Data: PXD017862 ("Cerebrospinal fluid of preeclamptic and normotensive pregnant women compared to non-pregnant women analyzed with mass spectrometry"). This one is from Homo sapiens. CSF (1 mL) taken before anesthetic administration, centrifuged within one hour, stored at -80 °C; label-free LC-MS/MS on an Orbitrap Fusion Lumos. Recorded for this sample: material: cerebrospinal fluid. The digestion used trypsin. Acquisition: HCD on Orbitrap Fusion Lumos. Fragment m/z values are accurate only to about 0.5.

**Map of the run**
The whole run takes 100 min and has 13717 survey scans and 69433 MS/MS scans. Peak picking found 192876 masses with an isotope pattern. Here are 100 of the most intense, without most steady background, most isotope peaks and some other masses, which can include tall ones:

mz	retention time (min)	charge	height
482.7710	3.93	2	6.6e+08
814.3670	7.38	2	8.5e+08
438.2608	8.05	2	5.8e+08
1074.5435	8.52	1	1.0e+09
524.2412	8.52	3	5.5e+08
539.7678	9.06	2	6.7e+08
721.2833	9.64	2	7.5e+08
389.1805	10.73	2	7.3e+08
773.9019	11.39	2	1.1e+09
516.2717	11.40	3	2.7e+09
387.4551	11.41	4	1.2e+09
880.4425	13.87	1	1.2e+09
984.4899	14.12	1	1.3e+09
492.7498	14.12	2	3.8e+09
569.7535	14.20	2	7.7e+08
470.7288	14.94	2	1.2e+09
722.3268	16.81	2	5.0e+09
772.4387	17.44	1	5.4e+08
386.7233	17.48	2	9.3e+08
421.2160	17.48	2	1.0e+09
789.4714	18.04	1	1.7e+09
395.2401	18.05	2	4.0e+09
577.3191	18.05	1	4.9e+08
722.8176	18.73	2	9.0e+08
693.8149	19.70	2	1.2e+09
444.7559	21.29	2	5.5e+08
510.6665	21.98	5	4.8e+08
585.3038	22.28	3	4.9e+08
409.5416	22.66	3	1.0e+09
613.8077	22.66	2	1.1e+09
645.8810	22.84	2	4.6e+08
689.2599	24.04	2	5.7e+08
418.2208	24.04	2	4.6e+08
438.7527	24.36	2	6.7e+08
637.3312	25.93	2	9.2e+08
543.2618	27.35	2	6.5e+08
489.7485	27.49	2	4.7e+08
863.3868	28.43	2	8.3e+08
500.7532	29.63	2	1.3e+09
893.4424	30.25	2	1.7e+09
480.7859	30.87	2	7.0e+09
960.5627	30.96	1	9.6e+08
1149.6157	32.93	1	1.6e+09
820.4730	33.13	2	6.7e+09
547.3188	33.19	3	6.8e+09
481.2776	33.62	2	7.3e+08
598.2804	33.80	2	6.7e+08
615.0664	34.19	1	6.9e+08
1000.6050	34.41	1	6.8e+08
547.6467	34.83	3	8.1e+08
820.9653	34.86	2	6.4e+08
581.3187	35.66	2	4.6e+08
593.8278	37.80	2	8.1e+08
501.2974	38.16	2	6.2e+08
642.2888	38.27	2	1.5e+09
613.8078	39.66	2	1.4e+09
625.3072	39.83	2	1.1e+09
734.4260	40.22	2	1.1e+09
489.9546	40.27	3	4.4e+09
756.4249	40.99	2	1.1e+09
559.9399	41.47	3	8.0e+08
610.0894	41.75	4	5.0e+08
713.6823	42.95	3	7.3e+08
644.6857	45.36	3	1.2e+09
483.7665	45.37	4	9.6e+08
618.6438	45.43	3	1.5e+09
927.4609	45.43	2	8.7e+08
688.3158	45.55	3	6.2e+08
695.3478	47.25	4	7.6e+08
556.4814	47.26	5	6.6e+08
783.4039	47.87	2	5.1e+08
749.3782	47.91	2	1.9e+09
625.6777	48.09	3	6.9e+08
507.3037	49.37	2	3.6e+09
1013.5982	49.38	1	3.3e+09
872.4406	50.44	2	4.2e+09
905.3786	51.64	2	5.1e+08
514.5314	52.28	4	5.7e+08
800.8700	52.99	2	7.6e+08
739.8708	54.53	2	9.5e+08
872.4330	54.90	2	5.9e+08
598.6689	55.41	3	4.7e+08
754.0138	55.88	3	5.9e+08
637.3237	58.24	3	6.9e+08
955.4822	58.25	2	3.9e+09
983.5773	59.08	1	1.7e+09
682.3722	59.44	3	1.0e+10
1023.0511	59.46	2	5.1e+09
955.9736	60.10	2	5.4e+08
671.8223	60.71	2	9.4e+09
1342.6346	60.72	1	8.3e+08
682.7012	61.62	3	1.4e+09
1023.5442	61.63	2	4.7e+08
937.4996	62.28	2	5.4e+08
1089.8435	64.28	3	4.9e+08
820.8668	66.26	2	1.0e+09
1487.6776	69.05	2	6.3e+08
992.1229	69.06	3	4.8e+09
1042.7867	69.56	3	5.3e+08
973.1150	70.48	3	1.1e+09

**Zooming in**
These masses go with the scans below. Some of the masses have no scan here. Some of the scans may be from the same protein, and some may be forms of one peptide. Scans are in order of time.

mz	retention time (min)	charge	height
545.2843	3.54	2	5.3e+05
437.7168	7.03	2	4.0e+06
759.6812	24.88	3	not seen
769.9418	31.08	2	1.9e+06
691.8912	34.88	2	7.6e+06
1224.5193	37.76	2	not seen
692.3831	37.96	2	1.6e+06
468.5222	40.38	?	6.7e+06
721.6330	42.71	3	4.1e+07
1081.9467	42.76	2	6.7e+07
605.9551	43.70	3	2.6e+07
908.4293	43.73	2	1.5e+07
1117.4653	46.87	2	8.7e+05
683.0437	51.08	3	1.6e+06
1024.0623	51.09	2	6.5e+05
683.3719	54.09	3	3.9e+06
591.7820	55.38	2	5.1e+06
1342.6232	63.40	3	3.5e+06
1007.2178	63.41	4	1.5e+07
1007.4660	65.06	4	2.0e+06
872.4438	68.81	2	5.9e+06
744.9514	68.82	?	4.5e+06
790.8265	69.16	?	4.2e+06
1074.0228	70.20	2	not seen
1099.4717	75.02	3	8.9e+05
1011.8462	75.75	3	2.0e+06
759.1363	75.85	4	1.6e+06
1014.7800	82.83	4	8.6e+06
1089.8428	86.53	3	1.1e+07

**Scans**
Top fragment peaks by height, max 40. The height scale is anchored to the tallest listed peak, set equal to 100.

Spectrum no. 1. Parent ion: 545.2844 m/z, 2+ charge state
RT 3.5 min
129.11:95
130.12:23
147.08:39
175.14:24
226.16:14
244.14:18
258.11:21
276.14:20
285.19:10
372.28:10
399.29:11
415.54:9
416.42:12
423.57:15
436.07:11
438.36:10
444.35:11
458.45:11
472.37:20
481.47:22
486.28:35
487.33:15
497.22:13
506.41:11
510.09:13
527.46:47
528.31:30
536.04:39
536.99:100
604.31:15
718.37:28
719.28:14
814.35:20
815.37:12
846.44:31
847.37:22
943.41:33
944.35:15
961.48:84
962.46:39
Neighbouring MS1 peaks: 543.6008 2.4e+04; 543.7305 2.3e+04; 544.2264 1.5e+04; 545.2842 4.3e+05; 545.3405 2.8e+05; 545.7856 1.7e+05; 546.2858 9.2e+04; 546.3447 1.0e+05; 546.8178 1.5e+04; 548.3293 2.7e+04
Fragment ions: y1-H2O at 129.11, y1 at 147.08, b2-H2O at 226.16, b2 at 244.14, y2-H2O at 258.11, y2 at 276.14, b3 at 372.28, b8++ or y8-H2O++ at 472.37, y8++ at 481.47, y4 at 486.28, y4 iso1 at 487.33, parent-H2O++ at 536.04, b5 at 604.31, y6 at 718.37, y6 iso1 at 719.28, b7 at 814.35, b7 iso1 at 815.37, y7 at 846.44, y7 iso1 at 847.37, b8 at 943.41, b8 iso1 at 944.35, y8 at 961.48, y8 iso1 at 962.46
Sequences that fit:
  KDKCEPLEK (0.99)
Protein: Alpha-1-acid glycoprotein 1 (ORM1, P02763) (or a close relative)

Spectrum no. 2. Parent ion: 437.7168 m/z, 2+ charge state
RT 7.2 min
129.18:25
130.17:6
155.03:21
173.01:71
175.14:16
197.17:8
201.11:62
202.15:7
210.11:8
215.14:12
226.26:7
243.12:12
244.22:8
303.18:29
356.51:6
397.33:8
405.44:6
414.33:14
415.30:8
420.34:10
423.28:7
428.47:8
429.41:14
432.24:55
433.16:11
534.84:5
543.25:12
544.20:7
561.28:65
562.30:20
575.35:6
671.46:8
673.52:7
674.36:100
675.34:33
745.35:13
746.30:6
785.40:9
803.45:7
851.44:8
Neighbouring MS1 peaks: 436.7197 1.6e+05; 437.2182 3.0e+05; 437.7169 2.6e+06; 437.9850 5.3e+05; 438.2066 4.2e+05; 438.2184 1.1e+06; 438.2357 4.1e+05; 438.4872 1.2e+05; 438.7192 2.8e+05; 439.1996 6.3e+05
Fragment ions: a2 at 173.01, y1 at 175.14, b2 at 201.11, y3 at 303.18, y4 at 432.24, y4 iso1 at 433.16, y5-H2O at 543.25, y5 at 561.28, y5 iso1 at 562.30, y6 at 674.36, y6 iso1 at 675.34, y7-H2O at 785.40, y7 at 803.45
Sequences that fit:
  AELQ(deam)EGAR (0.90)
Protein: Apolipoprotein A-I (APOA1, P02647)

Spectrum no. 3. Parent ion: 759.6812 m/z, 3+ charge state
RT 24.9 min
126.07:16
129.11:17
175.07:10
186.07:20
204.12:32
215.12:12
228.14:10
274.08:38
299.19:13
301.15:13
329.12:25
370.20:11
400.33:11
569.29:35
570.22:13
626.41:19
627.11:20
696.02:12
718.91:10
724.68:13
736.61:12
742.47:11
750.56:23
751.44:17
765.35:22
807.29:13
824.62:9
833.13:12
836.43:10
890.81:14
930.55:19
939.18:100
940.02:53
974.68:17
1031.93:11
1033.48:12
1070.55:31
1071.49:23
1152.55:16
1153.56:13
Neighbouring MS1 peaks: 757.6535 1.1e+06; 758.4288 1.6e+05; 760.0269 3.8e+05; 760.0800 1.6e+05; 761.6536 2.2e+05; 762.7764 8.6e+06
Fragment ions: y1 at 175.07, b2 at 215.12, y4++ at 274.08, a3 at 301.15, b3 at 329.12, b4 or y3-NH3 at 400.33, y14-H2O++ at 824.62, y15++ at 890.81, y16-H2O++ or b17++ at 930.55, y16++ at 939.18, y8 or y17++ at 974.68, y18++ at 1031.93
Sequences that fit:
  VDNAPDQQNSHPDLAQ(deam)EEIR (0.30)
  VDNAPDQ(deam)QNSHPDLAQEEIR (0.20)
  VDNAPDQQ(deam)NSHPDLAQEEIR (0.20)
  VDNAPDQQN(deam)SHPDLAQEEIR (0.15)
Localization is not certain.
Protein: Contactin-associated protein-like 2 (CNTNAP2, Q9UHC6)

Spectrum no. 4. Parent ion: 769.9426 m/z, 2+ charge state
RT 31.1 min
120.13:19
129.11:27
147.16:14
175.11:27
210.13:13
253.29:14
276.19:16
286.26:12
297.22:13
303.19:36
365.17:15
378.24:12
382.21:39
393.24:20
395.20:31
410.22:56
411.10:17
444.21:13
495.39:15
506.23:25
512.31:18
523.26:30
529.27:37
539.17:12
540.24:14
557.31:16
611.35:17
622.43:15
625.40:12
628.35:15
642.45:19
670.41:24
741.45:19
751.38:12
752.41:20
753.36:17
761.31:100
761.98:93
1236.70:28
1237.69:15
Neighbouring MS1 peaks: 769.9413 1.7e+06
Fragment ions: a1 at 129.11, y1 at 175.11, b2-NH3 at 253.29, y3-NH3 at 286.26, y3 at 303.19, b3-H2O at 365.17, a5 at 611.35, b5-NH3 at 622.43, y6-NH3 at 642.45, parent-H2O++ at 761.31, b11 at 1236.70, b11 iso1 at 1237.69
Sequences that fit:
  RLLQQGLAQVEAGR (0.50)
Protein: Neurosecretory protein VGF (VGF, O15240), if the peptide is right

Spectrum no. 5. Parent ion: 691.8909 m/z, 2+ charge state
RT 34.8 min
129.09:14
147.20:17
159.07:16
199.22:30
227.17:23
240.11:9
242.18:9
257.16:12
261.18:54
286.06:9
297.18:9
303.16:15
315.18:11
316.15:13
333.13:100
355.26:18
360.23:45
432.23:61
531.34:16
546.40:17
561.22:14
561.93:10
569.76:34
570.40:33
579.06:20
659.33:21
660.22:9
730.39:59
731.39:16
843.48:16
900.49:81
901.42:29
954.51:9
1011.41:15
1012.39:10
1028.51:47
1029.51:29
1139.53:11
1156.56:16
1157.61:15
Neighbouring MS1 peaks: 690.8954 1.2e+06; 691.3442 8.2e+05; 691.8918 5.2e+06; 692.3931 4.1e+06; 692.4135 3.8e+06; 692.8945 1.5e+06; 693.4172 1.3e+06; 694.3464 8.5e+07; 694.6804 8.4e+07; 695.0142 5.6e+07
Fragment ions: a2 at 199.22, b2 at 227.17, y3-NH3 at 286.06, y3 at 303.16, b3 at 355.26, y4 at 432.23, y5 at 531.34, y11-H2O++ at 569.76, y11++ at 579.06, y6 at 659.33, y6 iso1 at 660.22, y7 at 730.39, y7 iso1 at 731.39, y8 at 843.48, y9 at 900.49, y9 iso1 at 901.42, y10 at 1028.51, y10 iso1 at 1029.51, y11-NH3 at 1139.53, y11 at 1156.56, y11 iso1 at 1157.61
Sequences that fit:
  LLQQGLAQVEAGR (0.99)
Protein: Neurosecretory protein VGF (VGF, O15240)

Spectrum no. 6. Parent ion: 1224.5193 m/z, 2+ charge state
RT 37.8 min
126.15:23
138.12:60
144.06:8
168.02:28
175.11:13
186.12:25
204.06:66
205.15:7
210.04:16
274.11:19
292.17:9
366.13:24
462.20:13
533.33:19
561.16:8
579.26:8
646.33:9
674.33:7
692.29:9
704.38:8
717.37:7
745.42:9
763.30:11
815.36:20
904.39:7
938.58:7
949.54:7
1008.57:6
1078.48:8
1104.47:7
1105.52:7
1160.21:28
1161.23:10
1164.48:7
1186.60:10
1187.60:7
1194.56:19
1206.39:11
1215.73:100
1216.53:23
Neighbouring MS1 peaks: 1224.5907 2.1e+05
Fragment ions: y1 at 175.11, y6 at 704.38, b7 at 815.36, y8 at 904.39, y10 at 1104.47, y21++ at 1160.21, parent-H2O++ at 1215.73
Sequences that fit:
  ERVGEEDEEAAEAEAEAEEAER (0.90)
Protein: Neurosecretory protein VGF (VGF, O15240)

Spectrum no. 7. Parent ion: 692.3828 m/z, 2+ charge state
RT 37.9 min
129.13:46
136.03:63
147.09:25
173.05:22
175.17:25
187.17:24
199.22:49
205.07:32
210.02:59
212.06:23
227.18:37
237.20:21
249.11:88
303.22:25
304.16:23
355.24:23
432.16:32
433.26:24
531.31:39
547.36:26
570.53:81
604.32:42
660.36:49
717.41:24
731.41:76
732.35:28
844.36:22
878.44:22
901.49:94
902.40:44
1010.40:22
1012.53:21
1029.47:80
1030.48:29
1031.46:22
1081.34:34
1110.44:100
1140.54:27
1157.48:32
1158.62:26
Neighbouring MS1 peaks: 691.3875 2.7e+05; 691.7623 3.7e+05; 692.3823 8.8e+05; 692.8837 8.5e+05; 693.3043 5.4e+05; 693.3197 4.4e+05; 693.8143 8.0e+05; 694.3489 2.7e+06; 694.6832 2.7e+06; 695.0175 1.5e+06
Relative to scan 5, the neutral mass is about 0.98 Da heavier. Recurring here: that scan's b2, b3, y3, y4 and y5.
Fragment ions: y1 at 175.17, a2 at 199.22, b2 at 227.18, y3 at 303.22, b3 at 355.24, y4 at 432.16, y5 at 531.31, y6 at 660.36, y7 at 731.41, y7 iso1 at 732.35, y8 at 844.36, y9 at 901.49, y9 iso1 at 902.40, y10-NH3 at 1012.53, y10 at 1029.47, y10 iso1 at 1030.48, y11-NH3 at 1140.54, y11 at 1157.48, y11 iso1 at 1158.62
Sequences that fit:
  LLQQGLAQ(deam)VEAGR (0.99)
Protein: Neurosecretory protein VGF (VGF, O15240)

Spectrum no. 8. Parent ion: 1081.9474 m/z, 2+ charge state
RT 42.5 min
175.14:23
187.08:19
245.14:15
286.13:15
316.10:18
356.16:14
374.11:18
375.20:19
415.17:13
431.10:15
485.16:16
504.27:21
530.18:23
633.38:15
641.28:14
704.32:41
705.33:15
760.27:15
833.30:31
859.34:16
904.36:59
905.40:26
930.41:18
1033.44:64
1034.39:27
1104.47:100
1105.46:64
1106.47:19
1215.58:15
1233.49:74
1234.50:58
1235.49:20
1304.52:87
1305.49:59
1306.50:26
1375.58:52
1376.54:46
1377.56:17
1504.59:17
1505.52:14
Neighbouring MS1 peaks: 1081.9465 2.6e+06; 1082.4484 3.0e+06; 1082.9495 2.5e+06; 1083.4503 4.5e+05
Compared with scan 6, this peptide measures about 285.14 Da lighter. Shared peaks include that scan's y1, y6, y8 and y10. Shifted by that mass: scan 6's b7 to 530.18 (b5 here).
Fragment ions: y1 at 175.14, b3 at 286.13, y3 at 375.20, b4 at 415.17, y4 at 504.27, b5 at 530.18, y5 at 633.38, b6-H2O at 641.28, y6 at 704.32, y6 iso1 at 705.33, a7 at 760.27, y7 at 833.30, b8 at 859.34, y8 at 904.36, y8 iso1 at 905.40, b9 at 930.41, y9 at 1033.44, y9 iso1 at 1034.39, y10 at 1104.47, y10 iso1 at 1105.46, y11-H2O at 1215.58, y11 at 1233.49, y11 iso1 at 1234.50, y12 at 1304.52, y12 iso1 at 1305.49, y13 at 1375.58, y13 iso1 at 1376.54, y14 at 1504.59, y14 iso1 at 1505.52
Sequences that fit:
  VGEEDEEAAEAEAEAEEAER (0.99)
Protein: Neurosecretory protein VGF (VGF, O15240)

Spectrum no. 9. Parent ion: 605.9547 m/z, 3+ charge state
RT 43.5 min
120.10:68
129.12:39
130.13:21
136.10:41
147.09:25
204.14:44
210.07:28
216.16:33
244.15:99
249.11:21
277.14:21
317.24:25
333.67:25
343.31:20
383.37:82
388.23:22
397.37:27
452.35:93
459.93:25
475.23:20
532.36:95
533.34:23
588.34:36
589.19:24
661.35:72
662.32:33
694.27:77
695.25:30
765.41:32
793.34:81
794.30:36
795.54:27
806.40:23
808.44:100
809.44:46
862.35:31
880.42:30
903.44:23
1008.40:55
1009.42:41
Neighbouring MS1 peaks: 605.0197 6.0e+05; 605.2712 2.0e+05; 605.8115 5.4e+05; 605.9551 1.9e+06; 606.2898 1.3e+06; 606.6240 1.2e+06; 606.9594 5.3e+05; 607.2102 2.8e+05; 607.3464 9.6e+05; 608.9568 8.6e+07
Fragment ions: imm(F) at 120.10, y1-H2O at 129.12, imm(Y) at 136.10, y1 at 147.09, y2 at 204.14, y3 at 317.24, y4 at 388.23, b7++ at 397.37, y9-H2O++ at 459.93, y5 at 475.23, y6 at 532.36, y6 iso1 at 533.34, y7 at 661.35, y7 iso1 at 662.32, b6 at 694.27, b6 iso1 at 695.25, b7 at 793.34, b7 iso1 at 794.30, y8 at 808.44, y8 iso1 at 809.44, b8 at 880.42, b9 at 1008.40, b9 iso1 at 1009.42
Sequences that fit:
  DSGRDYVSQFEGSALGK (0.99)
Protein: Apolipoprotein A-I (APOA1, P02647)

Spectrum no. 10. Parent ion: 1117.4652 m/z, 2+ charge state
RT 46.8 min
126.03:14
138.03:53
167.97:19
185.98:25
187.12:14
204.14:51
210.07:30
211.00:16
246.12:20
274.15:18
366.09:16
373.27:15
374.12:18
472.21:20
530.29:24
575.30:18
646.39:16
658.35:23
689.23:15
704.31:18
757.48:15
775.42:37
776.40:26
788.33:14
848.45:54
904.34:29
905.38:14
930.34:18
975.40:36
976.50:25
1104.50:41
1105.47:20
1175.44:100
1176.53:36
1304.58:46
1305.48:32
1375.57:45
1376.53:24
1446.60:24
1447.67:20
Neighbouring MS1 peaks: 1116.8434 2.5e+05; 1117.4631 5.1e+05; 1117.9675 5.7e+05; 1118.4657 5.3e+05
Compared with scan 8, this peptide measures about 71.04 Da heavier. Shared peaks include that scan's b5 and b9. Shifted by that mass: that scan's y1 to 246.12 (y2 here), y4 to 575.30 (y5 here), y5 to 704.31 (y6 here), y6 to 775.42 (y7 here), y7 to 904.34 (y8 here).
Fragment ions: y2 at 246.12, b5 at 530.29, y5 at 575.30, y6 at 704.31, y7 at 775.42, b7 or y15++ at 788.33, y8 at 904.34, y8 iso1 at 905.38, b9 at 930.34, y9 at 975.40, y9 iso1 at 976.50, y10 at 1104.50, y10 iso1 at 1105.47, y11 at 1175.44, y11 iso1 at 1176.53, y12 at 1304.58, y12 iso1 at 1305.48, y13 at 1375.57, y13 iso1 at 1376.53, y14 at 1446.60, y14 iso1 at 1447.67
Sequences that fit:
  VGEEDEEAAEAEAEAEEAERA (0.99)
Protein: Neurosecretory protein VGF (VGF, O15240)

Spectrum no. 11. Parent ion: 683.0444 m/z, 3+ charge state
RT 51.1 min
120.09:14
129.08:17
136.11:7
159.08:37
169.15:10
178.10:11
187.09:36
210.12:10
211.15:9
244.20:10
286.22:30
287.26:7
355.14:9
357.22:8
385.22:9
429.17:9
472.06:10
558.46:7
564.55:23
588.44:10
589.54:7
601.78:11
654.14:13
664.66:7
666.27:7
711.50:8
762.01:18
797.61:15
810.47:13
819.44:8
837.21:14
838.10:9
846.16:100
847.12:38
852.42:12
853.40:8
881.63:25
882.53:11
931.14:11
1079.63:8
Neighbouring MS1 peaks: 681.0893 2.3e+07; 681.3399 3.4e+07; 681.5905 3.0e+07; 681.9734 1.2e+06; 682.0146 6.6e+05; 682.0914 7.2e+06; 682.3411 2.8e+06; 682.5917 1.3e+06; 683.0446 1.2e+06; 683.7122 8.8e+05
Fragment ions: imm(F) at 120.09, y1-H2O at 129.08, a2 at 159.08, b2-H2O at 169.15, b2 at 187.09, b3 or y2-NH3 at 286.22, b4 at 357.22, y16-H2O+++ at 558.46, y16+++ at 564.55, y12++ or y19+++ at 654.14, y13++ at 711.50, y14++ at 762.01, y15++ at 797.61, y16++ at 846.16, y7 at 852.42, y17++ at 881.63, y18++ at 931.14, y9 at 1079.63
Sequences that fit:
  SVVAPATDGGLNLTSTFLRK (0.99)
Protein: Prostaglandin-H2 D-isomerase (PTGDS, P41222)

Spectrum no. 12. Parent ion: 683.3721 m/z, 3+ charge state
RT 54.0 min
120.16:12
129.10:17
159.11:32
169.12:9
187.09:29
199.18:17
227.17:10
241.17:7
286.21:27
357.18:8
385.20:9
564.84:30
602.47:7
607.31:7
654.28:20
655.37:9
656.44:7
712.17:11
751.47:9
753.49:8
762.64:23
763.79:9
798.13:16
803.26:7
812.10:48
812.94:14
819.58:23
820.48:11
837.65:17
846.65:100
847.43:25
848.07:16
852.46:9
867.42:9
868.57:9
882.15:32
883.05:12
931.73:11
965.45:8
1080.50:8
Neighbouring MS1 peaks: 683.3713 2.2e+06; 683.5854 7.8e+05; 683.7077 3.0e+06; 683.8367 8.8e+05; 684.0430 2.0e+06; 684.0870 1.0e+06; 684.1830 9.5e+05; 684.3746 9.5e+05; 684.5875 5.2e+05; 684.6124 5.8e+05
Fragment ions: imm(F) at 120.16, y1-H2O at 129.10, a2 at 159.11, b2-H2O at 169.12, b2 at 187.09, b3 or y2-NH3 at 286.21, b4 at 357.18, y16+++ at 564.84, y12++ at 654.28, y13++ at 712.17, y6 at 751.47, y14-H2O++ at 753.49, y14++ at 762.64, y15++ at 798.13, y16-H2O++ at 837.65, y16++ at 846.65, y7 at 852.46, y17++ at 882.15, y18++ at 931.73, y8 at 965.45, y9 at 1080.50
Sequences that fit:
  SVVAPATDGGLN(deam)LTSTFLRK (0.40)
Protein: Prostaglandin-H2 D-isomerase (PTGDS, P41222), if the peptide is right

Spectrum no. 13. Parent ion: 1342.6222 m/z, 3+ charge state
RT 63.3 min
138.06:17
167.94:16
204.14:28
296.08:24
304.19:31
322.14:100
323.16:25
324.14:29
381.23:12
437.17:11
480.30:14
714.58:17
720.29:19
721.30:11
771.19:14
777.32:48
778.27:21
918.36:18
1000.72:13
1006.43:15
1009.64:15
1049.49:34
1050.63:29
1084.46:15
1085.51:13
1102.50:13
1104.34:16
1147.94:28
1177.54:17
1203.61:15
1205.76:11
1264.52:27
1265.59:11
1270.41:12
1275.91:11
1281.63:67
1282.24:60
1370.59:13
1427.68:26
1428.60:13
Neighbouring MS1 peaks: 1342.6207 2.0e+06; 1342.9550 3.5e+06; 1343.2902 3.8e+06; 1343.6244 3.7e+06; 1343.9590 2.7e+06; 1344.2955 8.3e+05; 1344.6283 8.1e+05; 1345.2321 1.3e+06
Fragment ions: y2-H2O at 304.19, y2 or b3 at 322.14, y3 at 437.17, y13++ at 714.58, y6 at 720.29, y6 iso1 at 721.30, y7 at 777.32, y7 iso1 at 778.27, b18++ at 1006.43, y10 at 1049.49, y10 iso1 at 1050.63, b10-H2O at 1084.46, b10-H2O iso1 at 1085.51, b10 at 1102.50, y20++ at 1147.94, y11 at 1177.54, y12 at 1264.52, y12 iso1 at 1265.59, y34+++ at 1281.63, y13 at 1427.68, y13 iso1 at 1428.60
Sequences that fit:
  SPHWGSTYSVSVVETDYDQYALLYSQGSKGPGEDFR (0.90)
Protein: Prostaglandin-H2 D-isomerase (PTGDS, P41222)

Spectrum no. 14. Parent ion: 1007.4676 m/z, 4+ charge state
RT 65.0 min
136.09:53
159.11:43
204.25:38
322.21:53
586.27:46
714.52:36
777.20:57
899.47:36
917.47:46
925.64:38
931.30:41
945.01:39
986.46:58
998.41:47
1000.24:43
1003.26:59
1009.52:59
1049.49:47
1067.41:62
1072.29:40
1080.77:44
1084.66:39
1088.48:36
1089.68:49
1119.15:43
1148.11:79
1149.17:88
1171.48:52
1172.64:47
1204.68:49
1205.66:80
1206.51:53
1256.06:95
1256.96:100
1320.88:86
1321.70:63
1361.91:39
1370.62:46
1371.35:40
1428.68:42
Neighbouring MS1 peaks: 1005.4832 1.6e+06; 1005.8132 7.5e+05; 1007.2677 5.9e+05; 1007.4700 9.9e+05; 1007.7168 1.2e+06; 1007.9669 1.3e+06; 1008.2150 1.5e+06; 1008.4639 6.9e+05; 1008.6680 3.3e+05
Compared with scan 13, this peptide measures about 1.00 Da heavier. The peaks in common include that scan's y7, y10 and y20++.
Fragment ions: imm(Y) at 136.09, imm(W) at 159.11, y2 or b3 at 322.21, y7 at 777.20, y17++ at 945.01, y10 at 1049.49, y20++ at 1148.11, b11-H2O at 1171.48, b11-H2O iso1 at 1172.64, y21++ at 1205.66, y22++ at 1256.06, y23++ at 1320.88, y24++ at 1370.62, y13 at 1428.68
Sequences that fit:
  SPHWGSTYSVSVVETDYDQYALLYSQ(deam)GSKGPGEDFR (0.60)
  SPHWGSTYSVSVVETDYDQYALLYSQGSKGPGEDFR picked at isotope +1 (0.20)
Deamidation and a 13C precursor both add about 1 Da.
Protein: Prostaglandin-H2 D-isomerase (PTGDS, P41222)

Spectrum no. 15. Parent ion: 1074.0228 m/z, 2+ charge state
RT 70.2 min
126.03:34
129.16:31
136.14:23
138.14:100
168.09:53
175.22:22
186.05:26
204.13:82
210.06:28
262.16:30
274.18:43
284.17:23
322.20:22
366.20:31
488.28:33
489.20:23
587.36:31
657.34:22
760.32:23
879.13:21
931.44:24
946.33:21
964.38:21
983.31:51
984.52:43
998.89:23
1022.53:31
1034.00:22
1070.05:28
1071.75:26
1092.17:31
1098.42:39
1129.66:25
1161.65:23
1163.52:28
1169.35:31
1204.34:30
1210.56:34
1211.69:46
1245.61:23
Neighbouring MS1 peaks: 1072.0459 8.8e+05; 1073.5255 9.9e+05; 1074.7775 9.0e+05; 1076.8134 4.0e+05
Fragment ions: y1 at 175.22, y2 at 262.16, y4 at 488.28, y5 at 587.36, y9 at 983.31, y10 at 1098.42, y11 at 1211.69
Sequences that fit:
  TGLSDAFMILN(deam)PSPDVPESR (0.35)
Protein: Plexin domain-containing protein 1 (PLXDC1, Q8IUK5), if the peptide is right

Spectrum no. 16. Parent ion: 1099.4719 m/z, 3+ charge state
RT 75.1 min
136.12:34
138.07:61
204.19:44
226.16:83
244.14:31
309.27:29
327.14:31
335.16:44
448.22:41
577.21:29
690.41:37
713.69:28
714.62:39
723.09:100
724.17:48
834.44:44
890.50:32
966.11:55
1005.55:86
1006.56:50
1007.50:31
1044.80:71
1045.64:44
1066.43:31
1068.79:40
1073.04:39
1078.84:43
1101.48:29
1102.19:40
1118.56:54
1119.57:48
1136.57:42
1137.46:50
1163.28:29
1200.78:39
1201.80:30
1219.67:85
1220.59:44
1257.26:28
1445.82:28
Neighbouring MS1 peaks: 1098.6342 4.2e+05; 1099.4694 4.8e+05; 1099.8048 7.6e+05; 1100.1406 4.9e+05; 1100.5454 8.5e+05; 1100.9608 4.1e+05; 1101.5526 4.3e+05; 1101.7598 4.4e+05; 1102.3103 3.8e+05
Fragment ions: b6++ at 309.27, y3 at 335.16, y4 at 448.22, y5 at 577.21, y6 at 690.41, y13++ at 723.09, y8 at 890.50, y9 at 1005.55, y9 iso1 at 1006.56, y10-NH3 or b11-NH3 at 1101.48, y10 at 1118.56, y10 iso1 at 1119.57, b21-H2O++ at 1137.46, y11 at 1219.67, y11 iso1 at 1220.59
Sequences that fit:
  AEGTEEGGEEEDDEEMDPQTIDSLIELSTK (0.90)
Protein: Neurosecretory protein VGF (VGF, O15240)

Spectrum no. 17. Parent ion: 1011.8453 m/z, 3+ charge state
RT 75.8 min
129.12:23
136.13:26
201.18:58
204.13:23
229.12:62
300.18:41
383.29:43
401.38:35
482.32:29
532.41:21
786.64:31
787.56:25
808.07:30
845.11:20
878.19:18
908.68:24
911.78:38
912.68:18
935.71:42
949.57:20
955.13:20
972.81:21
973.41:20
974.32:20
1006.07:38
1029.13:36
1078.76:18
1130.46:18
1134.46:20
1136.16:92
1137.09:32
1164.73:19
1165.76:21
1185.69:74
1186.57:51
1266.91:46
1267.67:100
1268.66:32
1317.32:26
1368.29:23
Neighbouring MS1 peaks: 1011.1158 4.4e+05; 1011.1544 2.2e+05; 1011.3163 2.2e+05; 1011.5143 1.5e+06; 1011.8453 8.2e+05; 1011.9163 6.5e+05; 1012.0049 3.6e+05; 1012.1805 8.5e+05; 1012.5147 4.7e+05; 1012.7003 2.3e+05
Fragment ions: y1-H2O at 129.12, imm(Y) at 136.13, a2 at 201.18, y2 at 204.13, b2 at 229.12, b3 at 300.18, b4-H2O at 383.29, b4 at 401.38, b5-H2O at 482.32, y6 at 532.41, y23+++ at 845.11, y24+++ at 878.19, y17++ at 908.68, y25+++ at 911.78, y26+++ at 935.71, y18++ at 972.81, y27+++ at 973.41, y19++ at 1029.13, y20++ at 1078.76, y21++ at 1136.16, y22++ at 1185.69, y23++ at 1266.91
Sequences that fit:
  DLATVYVDVLKDSGRDYVSQFEGSALGK picked at isotope +1 (0.85)
Protein: Apolipoprotein A-I (APOA1, P02647)

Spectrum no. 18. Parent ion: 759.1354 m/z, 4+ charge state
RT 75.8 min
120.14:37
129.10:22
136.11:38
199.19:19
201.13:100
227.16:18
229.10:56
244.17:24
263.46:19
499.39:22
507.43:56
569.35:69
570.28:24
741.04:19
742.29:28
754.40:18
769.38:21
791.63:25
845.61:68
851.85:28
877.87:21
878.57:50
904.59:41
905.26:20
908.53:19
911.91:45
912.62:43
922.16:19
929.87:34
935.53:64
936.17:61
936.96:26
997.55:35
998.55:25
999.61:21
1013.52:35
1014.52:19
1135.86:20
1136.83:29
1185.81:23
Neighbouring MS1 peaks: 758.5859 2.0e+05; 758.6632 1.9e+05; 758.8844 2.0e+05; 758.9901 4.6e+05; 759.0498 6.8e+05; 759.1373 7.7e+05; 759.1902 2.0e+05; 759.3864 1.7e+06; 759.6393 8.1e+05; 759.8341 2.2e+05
Fragment ions: imm(F) at 120.14, y1-H2O at 129.10, imm(Y) at 136.11, a2 at 201.13, b2 at 229.10, parent-H2O++++ at 754.40, b21+++ at 791.63, y24+++ at 878.57, y17++ at 908.53, y25+++ at 911.91, y26+++ at 935.53, y21++ at 1135.86, y22++ at 1185.81
Sequences that fit:
  DLATVYVDVLKDSGRDYVSQFEGSALGK picked at isotope +1 (0.40)
Protein: Apolipoprotein A-I (APOA1, P02647), if the peptide is right

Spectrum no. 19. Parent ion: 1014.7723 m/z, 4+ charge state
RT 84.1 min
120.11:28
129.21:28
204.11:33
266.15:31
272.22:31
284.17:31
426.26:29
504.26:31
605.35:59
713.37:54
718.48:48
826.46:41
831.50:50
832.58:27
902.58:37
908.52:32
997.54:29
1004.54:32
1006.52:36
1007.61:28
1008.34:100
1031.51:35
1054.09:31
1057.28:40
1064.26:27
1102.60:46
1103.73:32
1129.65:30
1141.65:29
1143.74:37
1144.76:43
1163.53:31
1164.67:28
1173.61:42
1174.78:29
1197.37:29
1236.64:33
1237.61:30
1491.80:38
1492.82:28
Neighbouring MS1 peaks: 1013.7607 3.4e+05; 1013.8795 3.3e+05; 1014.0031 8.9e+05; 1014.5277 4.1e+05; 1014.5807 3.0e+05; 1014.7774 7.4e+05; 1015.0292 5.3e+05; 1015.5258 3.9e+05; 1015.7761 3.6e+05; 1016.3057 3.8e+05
Fragment ions: b5 at 426.26, y4 at 504.26, y5 at 605.35, y6 at 718.48, y7 at 831.50, y7 iso1 at 832.58, y8 at 902.58, y9 at 1031.51, y10 at 1102.60, y10 iso1 at 1103.73, y33-H2O+++ at 1129.65, y11 at 1173.61, y11 iso1 at 1174.78
Sequences that fit:
  ALAAVLLQ(deam)ALDR(cit)PASPPAPSGSQQGPEEEAAEALLTETVR (0.25)
  ALAAVLLQALDR(cit)PASPPAPSGSQQ(deam)GPEEEAAEALLTETVR (0.15)
  ALAAVLLQALDR(cit)PASPPAPSGSQ(deam)QGPEEEAAEALLTETVR (0.15)
  ALAAVLLQ(deam)ALDRPASPPAPSGSQQ(deam)GPEEEAAEALLTETVR (0.10)
Localization is not certain.
Protein: Neurosecretory protein VGF (VGF, O15240), if the peptide is right

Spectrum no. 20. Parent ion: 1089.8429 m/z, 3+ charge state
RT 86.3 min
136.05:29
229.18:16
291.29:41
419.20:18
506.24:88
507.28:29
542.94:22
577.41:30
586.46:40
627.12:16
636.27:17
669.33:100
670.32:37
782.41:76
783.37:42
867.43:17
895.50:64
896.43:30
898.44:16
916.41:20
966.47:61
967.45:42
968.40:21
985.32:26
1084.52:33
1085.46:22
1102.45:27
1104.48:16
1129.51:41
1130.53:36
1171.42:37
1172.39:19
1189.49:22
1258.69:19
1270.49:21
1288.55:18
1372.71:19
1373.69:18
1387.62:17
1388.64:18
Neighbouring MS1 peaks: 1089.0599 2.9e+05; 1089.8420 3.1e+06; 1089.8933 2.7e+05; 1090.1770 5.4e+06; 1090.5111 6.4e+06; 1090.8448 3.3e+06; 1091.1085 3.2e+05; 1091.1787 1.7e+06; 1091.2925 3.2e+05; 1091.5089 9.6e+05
Compared with scan 13, the neutral mass is about 758.34 Da lighter. Shared peaks include that scan's b10. Shifted by that mass: that scan's y10 to 291.29 (y3 here), y11 to 419.20 (y4 here), y12 to 506.24 (y5 here), y13 to 669.33 (y6 here).
Fragment ions: imm(Y) at 136.05, y3 at 291.29, y4 at 419.20, y5 at 506.24, y5 iso1 at 507.28, y6 at 669.33, y6 iso1 at 670.32, y7 at 782.41, y7 iso1 at 783.37, y8 at 895.50, y8 iso1 at 896.43, b8-H2O at 898.44, b8 at 916.41, y9 at 966.47, y9 iso1 at 967.45, b9-H2O at 985.32, b10 at 1102.45, y10 at 1129.51, y10 iso1 at 1130.53, b11-H2O at 1171.42, b11-H2O iso1 at 1172.39, b11 at 1189.49, b12-H2O at 1270.49, b12 at 1288.55, y12 at 1372.71, y12 iso1 at 1373.69, b13 at 1387.62, b13 iso1 at 1388.64
Sequences that fit:
  SPHWGSTYSVSVVETDYDQYALLYSQGSK (0.99)
Protein: Prostaglandin-H2 D-isomerase (PTGDS, P41222)

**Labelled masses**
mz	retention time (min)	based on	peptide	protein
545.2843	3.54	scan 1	KDKCEPLEK	ORM1 (or a close relative)
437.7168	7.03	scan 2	AELQ(deam)EGAR	APOA1
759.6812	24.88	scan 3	VDNAPDQQNSHPDLAQ(deam)EEIR (site uncertain)	CNTNAP2
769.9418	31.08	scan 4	RLLQQGLAQVEAGR (only a guess)	VGF, if the peptide is right
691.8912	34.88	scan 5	LLQQGLAQVEAGR	VGF
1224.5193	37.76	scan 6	ERVGEEDEEAAEAEAEAEEAER	VGF
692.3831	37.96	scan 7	LLQQGLAQ(deam)VEAGR	VGF
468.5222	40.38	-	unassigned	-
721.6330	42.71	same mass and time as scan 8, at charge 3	VGEEDEEAAEAEAEAEEAER	VGF
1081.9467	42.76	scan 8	VGEEDEEAAEAEAEAEEAER	VGF
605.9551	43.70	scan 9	DSGRDYVSQFEGSALGK	APOA1
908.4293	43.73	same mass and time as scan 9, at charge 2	DSGRDYVSQFEGSALGK	APOA1
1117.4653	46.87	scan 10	VGEEDEEAAEAEAEAEEAERA	VGF
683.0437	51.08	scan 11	SVVAPATDGGLNLTSTFLRK	PTGDS
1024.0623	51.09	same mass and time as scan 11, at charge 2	SVVAPATDGGLNLTSTFLRK	PTGDS
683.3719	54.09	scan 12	SVVAPATDGGLN(deam)LTSTFLRK (only a guess)	PTGDS, if the peptide is right
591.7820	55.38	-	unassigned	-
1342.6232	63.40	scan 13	SPHWGSTYSVSVVETDYDQYALLYSQGSKGPGEDFR	PTGDS
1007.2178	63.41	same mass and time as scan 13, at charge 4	SPHWGSTYSVSVVETDYDQYALLYSQGSKGPGEDFR	PTGDS
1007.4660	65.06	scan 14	SPHWGSTYSVSVVETDYDQYALLYSQ(deam)GSKGPGEDFR (uncertain)	PTGDS
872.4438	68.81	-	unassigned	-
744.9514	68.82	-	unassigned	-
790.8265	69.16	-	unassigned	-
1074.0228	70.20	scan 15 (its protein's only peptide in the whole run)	TGLSDAFMILN(deam)PSPDVPESR (only a guess)	PLXDC1, if the peptide is right (rests on one peptide)
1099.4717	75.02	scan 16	AEGTEEGGEEEDDEEMDPQTIDSLIELSTK	VGF
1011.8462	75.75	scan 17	DLATVYVDVLKDSGRDYVSQFEGSALGK picked at isotope +1	APOA1
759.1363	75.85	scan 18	DLATVYVDVLKDSGRDYVSQFEGSALGK picked at isotope +1 (only a guess)	APOA1, if the peptide is right
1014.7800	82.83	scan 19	ALAAVLLQ(deam)ALDR(cit)PASPPAPSGSQQGPEEEAAEALLTETVR (only a guess)	VGF, if the peptide is right
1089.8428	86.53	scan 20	SPHWGSTYSVSVVETDYDQYALLYSQGSK	PTGDS

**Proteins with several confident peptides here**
- Scans 2, 9 and 17: 3 peptides of Apolipoprotein A-I (APOA1, P02647). These scans cover residues 37-64 and 148-155 of its 267 residues. Scan 18 may belong here too.
- Scans 5, 6, 7, 8, 10 and 16: 5 peptides of Neurosecretory protein VGF (VGF, O15240). These scans cover residues 296-308, 376-398 and 432-461 of its 615 residues. Scans 4 and 19 may belong here too.
- Scans 11, 13, 14 and 20: 3 peptides of Prostaglandin-H2 D-isomerase (PTGDS, P41222). These scans cover residues 67-86 and 109-144 of its 190 residues. Scan 12 may belong here too.